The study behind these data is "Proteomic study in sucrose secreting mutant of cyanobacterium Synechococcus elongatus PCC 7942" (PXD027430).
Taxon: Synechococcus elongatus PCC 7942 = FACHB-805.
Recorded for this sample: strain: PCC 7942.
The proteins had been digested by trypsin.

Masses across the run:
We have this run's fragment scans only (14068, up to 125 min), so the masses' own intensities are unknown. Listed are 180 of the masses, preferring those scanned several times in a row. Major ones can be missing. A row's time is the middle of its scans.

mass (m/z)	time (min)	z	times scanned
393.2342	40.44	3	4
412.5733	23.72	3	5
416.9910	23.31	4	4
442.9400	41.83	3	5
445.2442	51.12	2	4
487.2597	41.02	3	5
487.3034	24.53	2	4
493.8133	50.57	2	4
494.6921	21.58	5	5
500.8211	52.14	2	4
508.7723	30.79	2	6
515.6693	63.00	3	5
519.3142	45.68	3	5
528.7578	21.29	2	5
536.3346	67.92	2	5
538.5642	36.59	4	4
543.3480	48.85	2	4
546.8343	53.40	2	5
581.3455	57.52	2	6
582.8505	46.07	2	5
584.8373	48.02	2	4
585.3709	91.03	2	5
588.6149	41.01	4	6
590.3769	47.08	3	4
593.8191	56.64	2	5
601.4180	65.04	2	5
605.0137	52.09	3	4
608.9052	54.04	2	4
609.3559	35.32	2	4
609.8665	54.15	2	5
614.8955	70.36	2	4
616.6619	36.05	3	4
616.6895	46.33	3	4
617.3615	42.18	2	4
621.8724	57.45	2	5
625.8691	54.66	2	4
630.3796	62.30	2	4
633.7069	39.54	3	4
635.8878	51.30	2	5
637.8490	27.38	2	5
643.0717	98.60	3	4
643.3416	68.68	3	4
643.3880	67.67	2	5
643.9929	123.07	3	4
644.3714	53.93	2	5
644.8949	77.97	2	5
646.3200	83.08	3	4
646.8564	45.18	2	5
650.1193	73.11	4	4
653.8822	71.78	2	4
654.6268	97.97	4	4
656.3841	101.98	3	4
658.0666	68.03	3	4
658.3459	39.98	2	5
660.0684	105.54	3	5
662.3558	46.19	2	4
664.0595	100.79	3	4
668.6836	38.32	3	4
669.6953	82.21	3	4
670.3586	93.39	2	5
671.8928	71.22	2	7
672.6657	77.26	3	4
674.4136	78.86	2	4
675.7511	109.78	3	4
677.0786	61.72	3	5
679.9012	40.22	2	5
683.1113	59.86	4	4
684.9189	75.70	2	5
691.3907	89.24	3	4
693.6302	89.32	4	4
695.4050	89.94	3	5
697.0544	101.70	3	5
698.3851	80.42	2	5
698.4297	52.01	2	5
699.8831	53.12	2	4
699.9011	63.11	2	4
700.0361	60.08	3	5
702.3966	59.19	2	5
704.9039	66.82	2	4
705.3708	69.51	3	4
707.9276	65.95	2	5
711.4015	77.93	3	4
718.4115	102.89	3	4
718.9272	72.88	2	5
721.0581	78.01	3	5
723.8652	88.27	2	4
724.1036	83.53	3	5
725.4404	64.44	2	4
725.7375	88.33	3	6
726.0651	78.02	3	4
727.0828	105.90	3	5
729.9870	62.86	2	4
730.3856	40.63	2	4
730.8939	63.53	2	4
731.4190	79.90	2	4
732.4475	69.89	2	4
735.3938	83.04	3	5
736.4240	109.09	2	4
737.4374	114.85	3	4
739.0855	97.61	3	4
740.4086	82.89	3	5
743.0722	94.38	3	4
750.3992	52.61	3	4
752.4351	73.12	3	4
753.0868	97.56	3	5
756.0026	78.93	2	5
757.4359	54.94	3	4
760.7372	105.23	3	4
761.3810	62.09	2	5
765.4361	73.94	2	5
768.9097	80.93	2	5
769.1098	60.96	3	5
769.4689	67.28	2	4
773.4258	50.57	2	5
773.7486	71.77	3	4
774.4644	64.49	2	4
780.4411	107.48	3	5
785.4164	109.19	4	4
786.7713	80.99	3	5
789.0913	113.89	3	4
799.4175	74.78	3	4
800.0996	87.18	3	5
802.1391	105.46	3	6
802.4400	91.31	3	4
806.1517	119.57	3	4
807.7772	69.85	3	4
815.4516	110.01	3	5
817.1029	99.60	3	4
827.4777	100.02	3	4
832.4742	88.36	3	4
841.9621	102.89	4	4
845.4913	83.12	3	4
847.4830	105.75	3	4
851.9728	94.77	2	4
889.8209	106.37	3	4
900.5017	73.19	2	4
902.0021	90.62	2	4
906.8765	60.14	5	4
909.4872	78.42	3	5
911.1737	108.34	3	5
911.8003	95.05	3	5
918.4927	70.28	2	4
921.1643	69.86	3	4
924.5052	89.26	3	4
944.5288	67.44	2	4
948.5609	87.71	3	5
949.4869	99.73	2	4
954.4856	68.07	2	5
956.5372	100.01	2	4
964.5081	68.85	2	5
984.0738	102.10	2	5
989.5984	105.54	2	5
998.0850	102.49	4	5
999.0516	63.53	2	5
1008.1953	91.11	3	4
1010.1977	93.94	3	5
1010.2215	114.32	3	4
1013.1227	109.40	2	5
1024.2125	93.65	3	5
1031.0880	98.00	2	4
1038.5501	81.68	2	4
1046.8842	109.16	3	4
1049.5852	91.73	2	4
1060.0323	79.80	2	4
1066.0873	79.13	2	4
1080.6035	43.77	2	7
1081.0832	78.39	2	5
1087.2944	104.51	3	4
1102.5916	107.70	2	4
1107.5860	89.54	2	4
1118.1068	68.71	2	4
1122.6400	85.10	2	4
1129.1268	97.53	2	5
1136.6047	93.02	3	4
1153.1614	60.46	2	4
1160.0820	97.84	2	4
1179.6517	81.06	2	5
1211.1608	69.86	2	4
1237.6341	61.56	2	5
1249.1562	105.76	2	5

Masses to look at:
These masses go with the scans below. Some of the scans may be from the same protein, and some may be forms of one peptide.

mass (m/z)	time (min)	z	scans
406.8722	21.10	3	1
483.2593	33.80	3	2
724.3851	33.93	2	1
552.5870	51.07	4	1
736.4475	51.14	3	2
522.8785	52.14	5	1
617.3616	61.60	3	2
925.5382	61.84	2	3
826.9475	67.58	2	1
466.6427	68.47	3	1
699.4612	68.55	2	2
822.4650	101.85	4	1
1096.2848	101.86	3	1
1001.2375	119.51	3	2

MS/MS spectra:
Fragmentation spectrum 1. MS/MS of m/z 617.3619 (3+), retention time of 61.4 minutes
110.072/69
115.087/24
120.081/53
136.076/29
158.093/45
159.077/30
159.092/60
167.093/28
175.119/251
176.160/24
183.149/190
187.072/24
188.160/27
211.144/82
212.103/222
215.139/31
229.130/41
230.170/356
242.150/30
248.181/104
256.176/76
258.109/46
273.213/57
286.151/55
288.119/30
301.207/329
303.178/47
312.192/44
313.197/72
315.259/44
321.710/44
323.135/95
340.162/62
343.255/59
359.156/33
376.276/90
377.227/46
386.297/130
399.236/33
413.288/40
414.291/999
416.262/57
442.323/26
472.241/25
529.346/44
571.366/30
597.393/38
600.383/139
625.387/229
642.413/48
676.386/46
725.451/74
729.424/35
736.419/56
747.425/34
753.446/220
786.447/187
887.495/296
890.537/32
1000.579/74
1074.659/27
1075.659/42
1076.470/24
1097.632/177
Fragment matches: {"175.119": "y1", "303.178": "y2", "416.262": "y3", "529.346": "y4", "600.383": "y5", "729.424": "y6", "786.447": "y7", "887.495": "y8", "1000.579": "y9", "1097.632": "y10", "301.207": "b1", "414.291": "b2", "625.387": "b4", "753.446": "b5", "158.093": "y1-NH3", "286.151": "y2-NH3", "399.236": "y3-NH3", "736.419": "b5-NH3", "273.213": "a1", "386.297": "a2", "597.393": "a4", "725.451": "a5", "159.077": "internal-TG", "183.149": "internal-IP-CO", "187.072": "internal-GE", "211.144": "internal-IP", "212.103": "internal-PN", "215.139": "internal-LT", "242.150": "internal-LQ", "258.109": "internal-GEA", "288.119": "internal-TGE", "312.192": "internal-PLT", "340.162": "internal-PNQ", "359.156": "internal-TGEA", "230.170": "intact tag"}
Best candidate: [TMT6plex]-AIPNQPLTGEALLQR (confident, 99%)
From: SpoVT-AbrB domain-containing protein (Synpcc7942_2255, Q31KY4)

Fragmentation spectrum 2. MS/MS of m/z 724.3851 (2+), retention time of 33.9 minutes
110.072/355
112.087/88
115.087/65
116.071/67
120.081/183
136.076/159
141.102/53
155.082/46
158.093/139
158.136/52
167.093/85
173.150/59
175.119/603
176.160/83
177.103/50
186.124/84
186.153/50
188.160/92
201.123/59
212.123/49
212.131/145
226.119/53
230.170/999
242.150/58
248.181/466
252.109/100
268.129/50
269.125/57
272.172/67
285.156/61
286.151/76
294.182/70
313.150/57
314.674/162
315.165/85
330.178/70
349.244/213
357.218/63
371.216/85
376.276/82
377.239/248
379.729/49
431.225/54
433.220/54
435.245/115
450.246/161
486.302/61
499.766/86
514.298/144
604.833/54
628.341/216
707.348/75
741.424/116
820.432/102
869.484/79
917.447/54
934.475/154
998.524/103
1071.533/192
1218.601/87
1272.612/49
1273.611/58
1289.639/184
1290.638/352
Fragment matches: {"175.119": "y1", "450.246": "y3", "707.348": "y5", "820.432": "y6", "934.475": "y7", "1071.533": "y8", "377.239": "b1", "514.298": "b2", "628.341": "b3", "741.424": "b4", "371.216": "b4²⁺", "869.484": "b5", "435.245": "b5²⁺", "998.524": "b6", "499.766": "b6²⁺", "158.093": "y1-NH3", "286.151": "y2-NH3", "433.220": "y3-NH3", "917.447": "y7-NH3", "349.244": "a1", "486.302": "a2", "242.150": "internal-LQ", "252.109": "internal-HN", "110.072": "immonium H", "112.087": "immonium R-NH3", "120.081": "immonium F", "230.170": "intact tag"}
Best candidate: [TMT6plex]-FHNLQEFQR (confident, 99%)
From: Uncharacterized protein (Synpcc7942_2395, Q31KJ4)

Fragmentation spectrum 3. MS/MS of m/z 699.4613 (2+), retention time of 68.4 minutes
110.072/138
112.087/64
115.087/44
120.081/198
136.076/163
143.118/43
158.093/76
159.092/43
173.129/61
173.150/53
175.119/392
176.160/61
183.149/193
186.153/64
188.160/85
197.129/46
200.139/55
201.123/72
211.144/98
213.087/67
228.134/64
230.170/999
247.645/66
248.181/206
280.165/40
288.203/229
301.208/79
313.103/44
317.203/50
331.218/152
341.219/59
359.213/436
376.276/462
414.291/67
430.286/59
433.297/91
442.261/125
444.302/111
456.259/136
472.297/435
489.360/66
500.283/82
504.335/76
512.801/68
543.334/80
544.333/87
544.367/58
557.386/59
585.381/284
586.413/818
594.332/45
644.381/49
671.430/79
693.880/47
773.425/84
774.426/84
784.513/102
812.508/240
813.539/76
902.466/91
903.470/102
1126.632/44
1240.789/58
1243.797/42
Fragment matches: {"376.276": "y1", "489.360": "y2", "586.413": "y3", "813.539": "y5", "359.213": "b1", "472.297": "b2", "585.381": "b3", "812.508": "b5", "331.218": "a1", "444.302": "a2", "557.386": "a3", "784.513": "a5", "341.219": "internal-LIN", "230.170": "intact tag"}
Best candidate: [TMT6plex]-ELINIPIK[TMT6plex] (confident, 99%)
From: Uncharacterized protein (Synpcc7942_2395, Q31KJ4)
Probably co-isolated: [TMT6plex]-ALETEEIAGIVEDYRR, charge 3, m/z 698.38; its peaks: y1 175.119, b2 414.291, b3 543.334, b4 644.381, b5 773.425, b6 902.466

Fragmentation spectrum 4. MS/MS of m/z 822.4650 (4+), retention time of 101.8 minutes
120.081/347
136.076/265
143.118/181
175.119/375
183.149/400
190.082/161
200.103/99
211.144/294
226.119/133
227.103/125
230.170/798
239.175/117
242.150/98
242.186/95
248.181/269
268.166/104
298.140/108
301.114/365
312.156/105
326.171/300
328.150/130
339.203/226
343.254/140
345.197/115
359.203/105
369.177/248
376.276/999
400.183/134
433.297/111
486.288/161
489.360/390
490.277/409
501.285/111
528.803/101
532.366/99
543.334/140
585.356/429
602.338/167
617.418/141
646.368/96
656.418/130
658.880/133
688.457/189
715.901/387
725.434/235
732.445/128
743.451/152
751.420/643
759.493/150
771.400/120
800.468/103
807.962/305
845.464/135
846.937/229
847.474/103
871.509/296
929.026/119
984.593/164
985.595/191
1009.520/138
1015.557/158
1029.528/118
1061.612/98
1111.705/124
Fragment matches: {"376.276": "y1", "489.360": "y2", "732.445": "y4", "847.474": "y5", "1061.612": "y7", "528.803": "b7²⁺", "602.338": "b8²⁺", "658.880": "b9²⁺", "715.901": "b10²⁺", "751.420": "b11²⁺", "807.962": "b12²⁺", "929.026": "b14²⁺", "120.081": "immonium F", "230.170": "intact tag"}
Best candidate: [TMT6plex]-ERVNSLQFLNALLEAQGITLDNELK[TMT6plex] (confident, 99%)
From: SpoVT-AbrB domain-containing protein (Synpcc7942_2255, Q31KY4)

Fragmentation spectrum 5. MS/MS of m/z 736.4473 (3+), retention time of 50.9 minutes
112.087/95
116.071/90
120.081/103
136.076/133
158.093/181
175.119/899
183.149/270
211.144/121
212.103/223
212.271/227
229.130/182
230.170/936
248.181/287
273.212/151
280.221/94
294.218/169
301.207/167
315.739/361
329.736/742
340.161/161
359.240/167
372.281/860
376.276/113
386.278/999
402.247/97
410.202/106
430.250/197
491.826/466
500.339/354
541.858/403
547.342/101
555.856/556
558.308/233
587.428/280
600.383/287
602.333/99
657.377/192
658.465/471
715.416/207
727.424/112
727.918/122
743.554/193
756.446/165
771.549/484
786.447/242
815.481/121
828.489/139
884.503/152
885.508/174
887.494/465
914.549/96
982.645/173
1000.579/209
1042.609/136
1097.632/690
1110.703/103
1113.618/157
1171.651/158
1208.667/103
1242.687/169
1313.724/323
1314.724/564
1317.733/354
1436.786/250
Compared with scan 1, the neutral mass is about 357.26 Da heavier. The peaks in common include scan 1's y1, y5, y7, y8, y9 and y10. Shifted by that mass: that scan's b1 to 658.465 (b2 here), b2 to 771.549 (b3 here), b4 to 982.645 (b5 here), b5 to 1110.703 (b6 here).
Fragment matches: {"175.119": "y1", "600.383": "y5", "786.447": "y7", "887.494": "y8", "1000.579": "y9", "1097.632": "y10", "1436.786": "y13", "587.428": "b1", "294.218": "b1²⁺", "658.465": "b2", "329.736": "b2²⁺", "771.549": "b3", "386.278": "b3²⁺", "982.645": "b5", "491.826": "b5²⁺", "1110.703": "b6", "555.856": "b6²⁺", "158.093": "y1-NH3", "1208.667": "y11-NH3", "547.342": "b6-NH3²⁺", "743.554": "a3", "183.149": "internal-IP-CO", "211.144": "internal-IP", "212.103": "internal-PN", "340.161": "internal-PNQ", "112.087": "immonium R-NH3", "230.170": "intact tag"}
Best candidate: [TMT6plex]-K[TMT6plex]AIPNQPLTGEALLQR (confident, 99%)
From: SpoVT-AbrB domain-containing protein (Synpcc7942_2255, Q31KY4)
Probably co-isolated: [TMT6plex]-AEQVVAGVELAR, charge 2, m/z 735.93; its peaks: y3 359.240, b2 430.250, b3 558.308, b4 657.377, b5 756.446, b7 884.503

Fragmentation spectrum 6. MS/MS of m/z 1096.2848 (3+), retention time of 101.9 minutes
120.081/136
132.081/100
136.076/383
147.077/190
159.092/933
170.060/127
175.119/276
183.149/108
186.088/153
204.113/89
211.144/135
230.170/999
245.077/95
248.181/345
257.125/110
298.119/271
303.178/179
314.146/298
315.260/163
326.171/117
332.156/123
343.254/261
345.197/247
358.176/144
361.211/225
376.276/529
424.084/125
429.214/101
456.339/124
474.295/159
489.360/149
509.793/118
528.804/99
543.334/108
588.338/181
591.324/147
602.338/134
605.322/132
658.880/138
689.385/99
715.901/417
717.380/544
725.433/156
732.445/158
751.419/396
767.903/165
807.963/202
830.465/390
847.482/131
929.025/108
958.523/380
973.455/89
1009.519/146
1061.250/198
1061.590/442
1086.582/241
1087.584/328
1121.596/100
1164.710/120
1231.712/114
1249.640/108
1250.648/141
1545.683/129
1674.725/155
The same neutral mass as scan 4, in a different charge state and at about the same time. Shared peaks include that scan's b9²⁺, b10²⁺, b11²⁺, b12²⁺, b14²⁺, y1, y2 and y4.
Fragment matches: {"376.276": "y1", "489.360": "y2", "732.445": "y4", "1231.712": "y9", "528.804": "b7²⁺", "602.338": "b8²⁺", "658.880": "b9²⁺", "715.901": "b10²⁺", "751.419": "b11²⁺", "807.963": "b12²⁺", "929.025": "b14²⁺", "257.125": "internal-AQG", "120.081": "immonium F", "230.170": "intact tag"}
Best candidate: [TMT6plex]-ERVNSLQFLNALLEAQGITLDNELK[TMT6plex] (confident, 99%)
From: SpoVT-AbrB domain-containing protein (Synpcc7942_2255, Q31KY4)

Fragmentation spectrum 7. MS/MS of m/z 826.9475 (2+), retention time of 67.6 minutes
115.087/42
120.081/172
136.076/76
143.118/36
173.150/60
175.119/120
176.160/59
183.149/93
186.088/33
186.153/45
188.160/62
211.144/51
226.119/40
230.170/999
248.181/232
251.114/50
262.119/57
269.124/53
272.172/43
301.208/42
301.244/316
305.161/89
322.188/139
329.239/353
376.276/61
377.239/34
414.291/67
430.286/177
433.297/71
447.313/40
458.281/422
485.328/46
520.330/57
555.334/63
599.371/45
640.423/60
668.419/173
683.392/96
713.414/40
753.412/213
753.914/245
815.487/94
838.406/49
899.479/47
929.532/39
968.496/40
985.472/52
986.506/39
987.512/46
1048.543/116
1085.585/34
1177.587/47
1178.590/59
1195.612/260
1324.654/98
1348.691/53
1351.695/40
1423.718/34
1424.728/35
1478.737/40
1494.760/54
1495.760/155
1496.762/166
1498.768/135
Fragment matches: {"322.188": "y2", "838.406": "y7", "985.472": "y8", "1195.612": "y10", "1324.654": "y11", "329.239": "b1", "458.281": "b2", "555.334": "b3", "668.419": "b4", "815.487": "b5", "929.532": "b6", "305.161": "y2-NH3", "1178.590": "y10-NH3", "1085.585": "b8-H2O", "301.244": "a1", "430.286": "a2", "640.423": "a4", "120.081": "immonium F", "230.170": "intact tag"}
Best candidate: [TMT6plex]-VEPIFNSSVERF (confident, 99%)
From: Uncharacterized protein (Synpcc7942_2395, Q31KJ4)

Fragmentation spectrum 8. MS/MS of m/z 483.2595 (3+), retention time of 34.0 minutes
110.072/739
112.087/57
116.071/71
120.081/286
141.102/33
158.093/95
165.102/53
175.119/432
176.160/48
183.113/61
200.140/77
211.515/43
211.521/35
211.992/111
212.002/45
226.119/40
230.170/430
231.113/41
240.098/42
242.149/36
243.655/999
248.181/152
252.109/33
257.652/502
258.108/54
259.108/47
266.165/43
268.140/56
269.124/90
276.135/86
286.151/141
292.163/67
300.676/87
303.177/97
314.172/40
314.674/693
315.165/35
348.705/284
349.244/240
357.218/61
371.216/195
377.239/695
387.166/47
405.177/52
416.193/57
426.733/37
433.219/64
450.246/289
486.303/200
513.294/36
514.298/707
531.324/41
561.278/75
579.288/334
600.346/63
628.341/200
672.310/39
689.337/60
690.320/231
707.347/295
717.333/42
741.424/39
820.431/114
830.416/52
Same neutral mass as scan 2, in a different charge state and at about the same time. Shared peaks include scan 2's b2, b3, b4, b4²⁺, y1, y3, y5 and y6.
Fragment matches: {"175.119": "y1", "303.177": "y2", "450.246": "y3", "579.288": "y4", "707.347": "y5", "820.431": "y6", "377.239": "b1", "514.298": "b2", "257.652": "b2²⁺", "628.341": "b3", "314.674": "b3²⁺", "741.424": "b4", "371.216": "b4²⁺", "158.093": "y1-NH3", "286.151": "y2-NH3", "433.219": "y3-NH3", "561.278": "y4-H2O", "689.337": "y5-H2O", "690.320": "y5-NH3", "426.733": "b5-NH3²⁺", "349.244": "a1", "486.303": "a2", "600.346": "a3", "240.098": "internal-QE-H2O", "242.149": "internal-LQ", "252.109": "internal-HN", "258.108": "internal-QE", "276.135": "internal-FQ", "387.166": "internal-QEF-H2O", "405.177": "internal-QEF", "110.072": "immonium H", "112.087": "immonium R-NH3", "120.081": "immonium F", "230.170": "intact tag"}
Best candidate: [TMT6plex]-FHNLQEFQR (confident, 99%)
From: Uncharacterized protein (Synpcc7942_2395, Q31KJ4)

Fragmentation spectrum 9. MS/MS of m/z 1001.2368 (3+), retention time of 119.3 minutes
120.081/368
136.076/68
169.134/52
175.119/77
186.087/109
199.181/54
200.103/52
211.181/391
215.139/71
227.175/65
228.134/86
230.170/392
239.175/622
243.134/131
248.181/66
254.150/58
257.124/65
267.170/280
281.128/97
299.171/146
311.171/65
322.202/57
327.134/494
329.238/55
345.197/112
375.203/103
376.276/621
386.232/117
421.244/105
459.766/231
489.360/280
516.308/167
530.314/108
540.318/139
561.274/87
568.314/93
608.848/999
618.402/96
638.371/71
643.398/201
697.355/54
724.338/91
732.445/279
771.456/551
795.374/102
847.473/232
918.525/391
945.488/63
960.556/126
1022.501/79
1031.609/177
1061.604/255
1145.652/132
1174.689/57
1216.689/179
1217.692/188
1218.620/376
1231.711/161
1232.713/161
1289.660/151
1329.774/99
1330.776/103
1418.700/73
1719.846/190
Against scan 4, the neutral mass is about 285.14 Da lighter. The peaks in common include that scan's y1, y2, y4, y5 and y7.
Fragment matches: {"376.276": "y1", "489.360": "y2", "618.402": "y3", "732.445": "y4", "847.473": "y5", "960.556": "y6", "1061.604": "y7", "1174.689": "y8", "1231.711": "y9", "329.238": "b1", "530.314": "b3", "643.398": "b4", "771.456": "b5", "918.525": "b6", "1031.609": "b7", "1145.652": "b8", "1216.689": "b9", "1329.774": "b10", "257.124": "internal-AQG", "299.171": "internal-LNA", "375.203": "internal-FLN", "120.081": "immonium F", "230.170": "intact tag", "1217.692": "b9 M+1", "1232.713": "y9 M+1", "1330.776": "b10 M+1"}
Best candidate: [TMT6plex]-VNSLQFLNALLEAQGITLDNELK[TMT6plex] (confident, 99%)
From: SpoVT-AbrB domain-containing protein (Synpcc7942_2255, Q31KY4)

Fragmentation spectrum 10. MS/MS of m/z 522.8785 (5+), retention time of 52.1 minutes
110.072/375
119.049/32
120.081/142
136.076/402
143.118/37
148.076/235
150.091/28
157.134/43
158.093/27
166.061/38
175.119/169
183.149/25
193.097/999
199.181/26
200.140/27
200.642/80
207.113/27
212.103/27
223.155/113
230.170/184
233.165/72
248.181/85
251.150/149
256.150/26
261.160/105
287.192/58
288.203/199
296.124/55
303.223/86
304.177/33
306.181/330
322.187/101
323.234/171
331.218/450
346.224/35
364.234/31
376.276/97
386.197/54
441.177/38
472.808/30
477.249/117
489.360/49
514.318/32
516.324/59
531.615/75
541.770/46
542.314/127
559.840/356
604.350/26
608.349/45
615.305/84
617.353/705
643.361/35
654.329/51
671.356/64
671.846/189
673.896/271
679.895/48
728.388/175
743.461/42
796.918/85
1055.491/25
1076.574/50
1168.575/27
Fragment matches: {"175.119": "y1", "288.203": "y2", "477.249": "y8²⁺", "541.770": "y9²⁺", "615.305": "y10²⁺", "671.846": "y11²⁺", "728.388": "y12²⁺", "796.918": "y13²⁺", "531.615": "y13³⁺", "331.218": "b1", "542.314": "b3", "671.356": "b4", "158.093": "y1-NH3", "654.329": "b4-NH3", "303.223": "a1", "514.318": "a3", "643.361": "a4", "322.187": "internal-AIH", "364.234": "internal-IHL", "110.072": "immonium H", "120.081": "immonium F", "136.076": "immonium Y", "230.170": "intact tag"}
Best candidate: [TMT6plex]-TPNEYAIHLLFEGGHREEIR (confident, 99%)
From: Uncharacterized protein (Synpcc7942_2395, Q31KJ4)

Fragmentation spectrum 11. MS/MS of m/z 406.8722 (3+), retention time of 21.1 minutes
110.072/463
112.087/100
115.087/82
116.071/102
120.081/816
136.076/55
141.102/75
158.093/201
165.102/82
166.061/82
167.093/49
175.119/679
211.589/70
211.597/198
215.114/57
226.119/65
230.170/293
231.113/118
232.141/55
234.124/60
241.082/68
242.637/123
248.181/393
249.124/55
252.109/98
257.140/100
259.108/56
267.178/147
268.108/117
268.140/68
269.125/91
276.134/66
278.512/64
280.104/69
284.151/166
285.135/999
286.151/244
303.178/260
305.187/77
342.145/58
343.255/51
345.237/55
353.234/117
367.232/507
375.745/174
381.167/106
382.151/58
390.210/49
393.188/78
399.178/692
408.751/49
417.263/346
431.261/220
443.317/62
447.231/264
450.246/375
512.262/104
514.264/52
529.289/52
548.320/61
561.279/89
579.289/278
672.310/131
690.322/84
Against scan 2, this peptide measures about 229.16 Da lighter. Shared peaks include scan 2's y1 and y3. Shifted by that mass: scan 2's b2 to 285.135, b3 to 399.178, b4 to 512.262.
Fragment matches: {"175.119": "y1", "303.178": "y2", "450.246": "y3", "579.289": "y4", "285.135": "b2", "399.178": "b3", "512.262": "b4", "158.093": "y1-NH3", "286.151": "y2-NH3", "561.279": "y4-H2O", "690.322": "y5-NH3", "381.167": "b3-H2O", "382.151": "b3-NH3", "257.140": "a2", "252.109": "internal-HN", "276.134": "internal-FQ", "110.072": "immonium H", "112.087": "immonium R-NH3", "120.081": "immonium F"}
Best candidate: FHNLQEFQR (confident, 99%)
From: Uncharacterized protein (Synpcc7942_2395, Q31KJ4)

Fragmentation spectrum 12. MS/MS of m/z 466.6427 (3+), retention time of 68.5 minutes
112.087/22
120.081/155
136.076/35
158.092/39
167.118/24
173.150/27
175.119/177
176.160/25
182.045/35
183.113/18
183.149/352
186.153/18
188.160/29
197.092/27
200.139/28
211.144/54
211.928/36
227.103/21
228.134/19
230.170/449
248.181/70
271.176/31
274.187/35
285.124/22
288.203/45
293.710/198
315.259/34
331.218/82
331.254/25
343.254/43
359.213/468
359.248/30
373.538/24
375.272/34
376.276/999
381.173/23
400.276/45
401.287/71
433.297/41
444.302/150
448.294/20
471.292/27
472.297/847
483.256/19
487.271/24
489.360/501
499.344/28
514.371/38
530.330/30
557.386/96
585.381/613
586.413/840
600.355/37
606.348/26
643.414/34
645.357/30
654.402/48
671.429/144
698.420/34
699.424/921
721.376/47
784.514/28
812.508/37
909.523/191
The same neutral mass as scan 3, at another charge and at about the same time. The peaks in common include scan 3's b1, b2, b3, b5, y1, y2 and y3.
Fragment matches: {"376.276": "y1", "489.360": "y2", "586.413": "y3", "293.710": "y3²⁺", "359.213": "b1", "472.297": "b2", "585.381": "b3", "699.424": "b4", "812.508": "b5", "359.248": "y1-NH3", "331.218": "a1", "444.302": "a2", "557.386": "a3", "671.429": "a4", "784.514": "a5", "183.149": "internal-IP-CO", "200.139": "internal-IN-CO", "211.144": "internal-IP", "228.134": "internal-IN", "230.170": "intact tag"}
Best candidate: [TMT6plex]-ELINIPIK[TMT6plex] (confident, 99%)
From: Uncharacterized protein (Synpcc7942_2395, Q31KJ4)

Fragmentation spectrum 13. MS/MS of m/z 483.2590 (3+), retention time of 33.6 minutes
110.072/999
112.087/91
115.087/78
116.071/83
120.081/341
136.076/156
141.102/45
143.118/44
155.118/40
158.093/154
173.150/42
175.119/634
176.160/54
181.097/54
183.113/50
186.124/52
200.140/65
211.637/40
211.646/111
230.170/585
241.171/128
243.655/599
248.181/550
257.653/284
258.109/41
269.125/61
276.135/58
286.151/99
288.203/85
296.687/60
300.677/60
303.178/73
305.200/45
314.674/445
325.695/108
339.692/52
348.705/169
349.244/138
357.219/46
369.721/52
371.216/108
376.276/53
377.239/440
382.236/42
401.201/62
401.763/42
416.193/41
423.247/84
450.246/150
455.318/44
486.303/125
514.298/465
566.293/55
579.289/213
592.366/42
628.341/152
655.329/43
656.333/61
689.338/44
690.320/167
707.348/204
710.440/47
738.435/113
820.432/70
The same neutral mass as scan 2, in a different charge state and at about the same time. Shared peaks include scan 2's b1, b2, b3, b4²⁺, y1, y3, y5 and y6.
Fragment matches: {"175.119": "y1", "303.178": "y2", "450.246": "y3", "579.289": "y4", "707.348": "y5", "820.432": "y6", "377.239": "b1", "514.298": "b2", "257.653": "b2²⁺", "628.341": "b3", "314.674": "b3²⁺", "371.216": "b4²⁺", "158.093": "y1-NH3", "286.151": "y2-NH3", "689.338": "y5-H2O", "690.320": "y5-NH3", "349.244": "a1", "486.303": "a2", "258.109": "internal-QE", "276.135": "internal-FQ", "110.072": "immonium H", "112.087": "immonium R-NH3", "120.081": "immonium F", "230.170": "intact tag"}
Best candidate: [TMT6plex]-FHNLQEFQR (confident, 99%)
From: Uncharacterized protein (Synpcc7942_2395, Q31KJ4)

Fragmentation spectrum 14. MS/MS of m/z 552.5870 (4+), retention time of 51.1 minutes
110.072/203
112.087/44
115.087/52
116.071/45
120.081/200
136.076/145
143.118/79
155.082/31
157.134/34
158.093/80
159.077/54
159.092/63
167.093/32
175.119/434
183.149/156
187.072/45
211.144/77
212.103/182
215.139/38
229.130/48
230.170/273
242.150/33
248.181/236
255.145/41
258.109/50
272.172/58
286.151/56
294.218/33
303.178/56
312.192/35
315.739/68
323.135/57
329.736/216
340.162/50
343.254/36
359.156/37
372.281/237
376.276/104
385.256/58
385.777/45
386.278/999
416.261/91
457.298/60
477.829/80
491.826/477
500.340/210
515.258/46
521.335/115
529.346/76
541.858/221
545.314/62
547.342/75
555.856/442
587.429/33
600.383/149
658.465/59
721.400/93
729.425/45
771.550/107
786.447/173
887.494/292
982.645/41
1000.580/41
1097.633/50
The same neutral mass as scan 5, at another charge and at about the same time. Shared peaks include that scan's b5²⁺, b6²⁺, y1, y5, y7, y8, y9 and y10.
Fragment matches: {"175.119": "y1", "303.178": "y2", "416.261": "y3", "529.346": "y4", "600.383": "y5", "729.425": "y6", "786.447": "y7", "887.494": "y8", "1000.580": "y9", "1097.633": "y10", "587.429": "b1", "294.218": "b1²⁺", "658.465": "b2", "329.736": "b2²⁺", "771.550": "b3", "386.278": "b3²⁺", "982.645": "b5", "491.826": "b5²⁺", "555.856": "b6²⁺", "158.093": "y1-NH3", "286.151": "y2-NH3", "547.342": "b6-NH3²⁺", "159.077": "internal-TG", "183.149": "internal-IP-CO", "187.072": "internal-GE", "211.144": "internal-IP", "212.103": "internal-PN", "215.139": "internal-LT", "242.150": "internal-LQ", "258.109": "internal-GEA", "312.192": "internal-PLT", "340.162": "internal-PNQ", "359.156": "internal-TGEA", "112.087": "immonium R-NH3", "230.170": "intact tag"}
Best candidate: [TMT6plex]-K[TMT6plex]AIPNQPLTGEALLQR (confident, 99%)
From: SpoVT-AbrB domain-containing protein (Synpcc7942_2255, Q31KY4)

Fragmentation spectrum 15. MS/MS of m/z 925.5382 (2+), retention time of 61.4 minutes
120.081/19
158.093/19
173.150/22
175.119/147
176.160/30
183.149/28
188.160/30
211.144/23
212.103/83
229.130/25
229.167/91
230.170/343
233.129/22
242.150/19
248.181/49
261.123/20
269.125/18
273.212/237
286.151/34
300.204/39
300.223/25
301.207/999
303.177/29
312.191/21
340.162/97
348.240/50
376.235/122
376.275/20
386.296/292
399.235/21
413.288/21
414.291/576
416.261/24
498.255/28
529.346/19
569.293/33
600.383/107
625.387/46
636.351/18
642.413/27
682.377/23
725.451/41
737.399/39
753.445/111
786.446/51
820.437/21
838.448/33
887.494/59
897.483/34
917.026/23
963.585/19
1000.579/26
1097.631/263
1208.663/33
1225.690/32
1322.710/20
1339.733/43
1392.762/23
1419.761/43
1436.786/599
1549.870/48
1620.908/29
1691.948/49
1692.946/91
Same neutral mass as scan 1, at another charge and at about the same time. Shared peaks include that scan's y2, y3, y4, y5, y7, y8, y9 and y10.
Fragment matches: {"175.119": "y1", "303.177": "y2", "416.261": "y3", "529.346": "y4", "600.383": "y5", "786.446": "y7", "887.494": "y8", "1000.579": "y9", "1097.631": "y10", "1225.690": "y11", "1339.733": "y12", "1436.786": "y13", "1549.870": "y14", "301.207": "b1", "414.291": "b2", "625.387": "b4", "753.445": "b5", "963.585": "b7", "158.093": "y1-NH3", "286.151": "y2-NH3", "399.235": "y3-NH3", "1208.663": "y11-NH3", "1322.710": "y12-NH3", "1419.761": "y13-NH3", "273.212": "a1", "386.296": "a2", "725.451": "a5", "917.026": "precursor-NH3²⁺", "183.149": "internal-IP-CO", "211.144": "internal-IP", "212.103": "internal-PN", "242.150": "internal-LQ", "312.191": "internal-PLT", "340.162": "internal-PNQ", "498.255": "internal-PLTGE", "569.293": "internal-PLTGEA", "230.170": "intact tag"}
Best candidate: [TMT6plex]-AIPNQPLTGEALLQR (confident, 99%)
From: SpoVT-AbrB domain-containing protein (Synpcc7942_2255, Q31KY4)

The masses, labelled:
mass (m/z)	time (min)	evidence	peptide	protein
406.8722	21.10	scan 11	FHNLQEFQR	Uncharacterized protein (Q31KJ4)
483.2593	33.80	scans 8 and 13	[TMT6plex]-FHNLQEFQR	Uncharacterized protein (Q31KJ4)
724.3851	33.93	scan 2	[TMT6plex]-FHNLQEFQR	Uncharacterized protein (Q31KJ4)
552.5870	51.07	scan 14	[TMT6plex]-K[TMT6plex]AIPNQPLTGEALLQR	SpoVT-AbrB domain-containing protein (Q31KY4)
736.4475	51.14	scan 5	[TMT6plex]-K[TMT6plex]AIPNQPLTGEALLQR	SpoVT-AbrB domain-containing protein (Q31KY4)
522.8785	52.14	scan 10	[TMT6plex]-TPNEYAIHLLFEGGHREEIR	Uncharacterized protein (Q31KJ4)
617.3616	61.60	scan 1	[TMT6plex]-AIPNQPLTGEALLQR	SpoVT-AbrB domain-containing protein (Q31KY4)
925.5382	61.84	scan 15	[TMT6plex]-AIPNQPLTGEALLQR	SpoVT-AbrB domain-containing protein (Q31KY4)
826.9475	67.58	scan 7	[TMT6plex]-VEPIFNSSVERF	Uncharacterized protein (Q31KJ4)
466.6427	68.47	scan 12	[TMT6plex]-ELINIPIK[TMT6plex]	Uncharacterized protein (Q31KJ4)
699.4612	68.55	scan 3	[TMT6plex]-ELINIPIK[TMT6plex]	Uncharacterized protein (Q31KJ4)
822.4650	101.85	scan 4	[TMT6plex]-ERVNSLQFLNALLEAQGITLDNELK[TMT6plex]	SpoVT-AbrB domain-containing protein (Q31KY4)
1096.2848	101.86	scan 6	[TMT6plex]-ERVNSLQFLNALLEAQGITLDNELK[TMT6plex]	SpoVT-AbrB domain-containing protein (Q31KY4)
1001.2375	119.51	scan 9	[TMT6plex]-VNSLQFLNALLEAQGITLDNELK[TMT6plex]	SpoVT-AbrB domain-containing protein (Q31KY4)

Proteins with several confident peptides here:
- Scans 1, 4, 5, 6, 9, 14 and 15: 4 peptides of SpoVT-AbrB domain-containing protein (Synpcc7942_2255, Q31KY4). These scans cover residues 4-19 and 46-70 of its 134 residues.
- Scans 2, 3, 7, 8, 10, 11, 12 and 13: 4 peptides of Uncharacterized protein (Synpcc7942_2395, Q31KJ4). These scans cover residues 4-32, 46-53 and 72-83 of its 83 residues.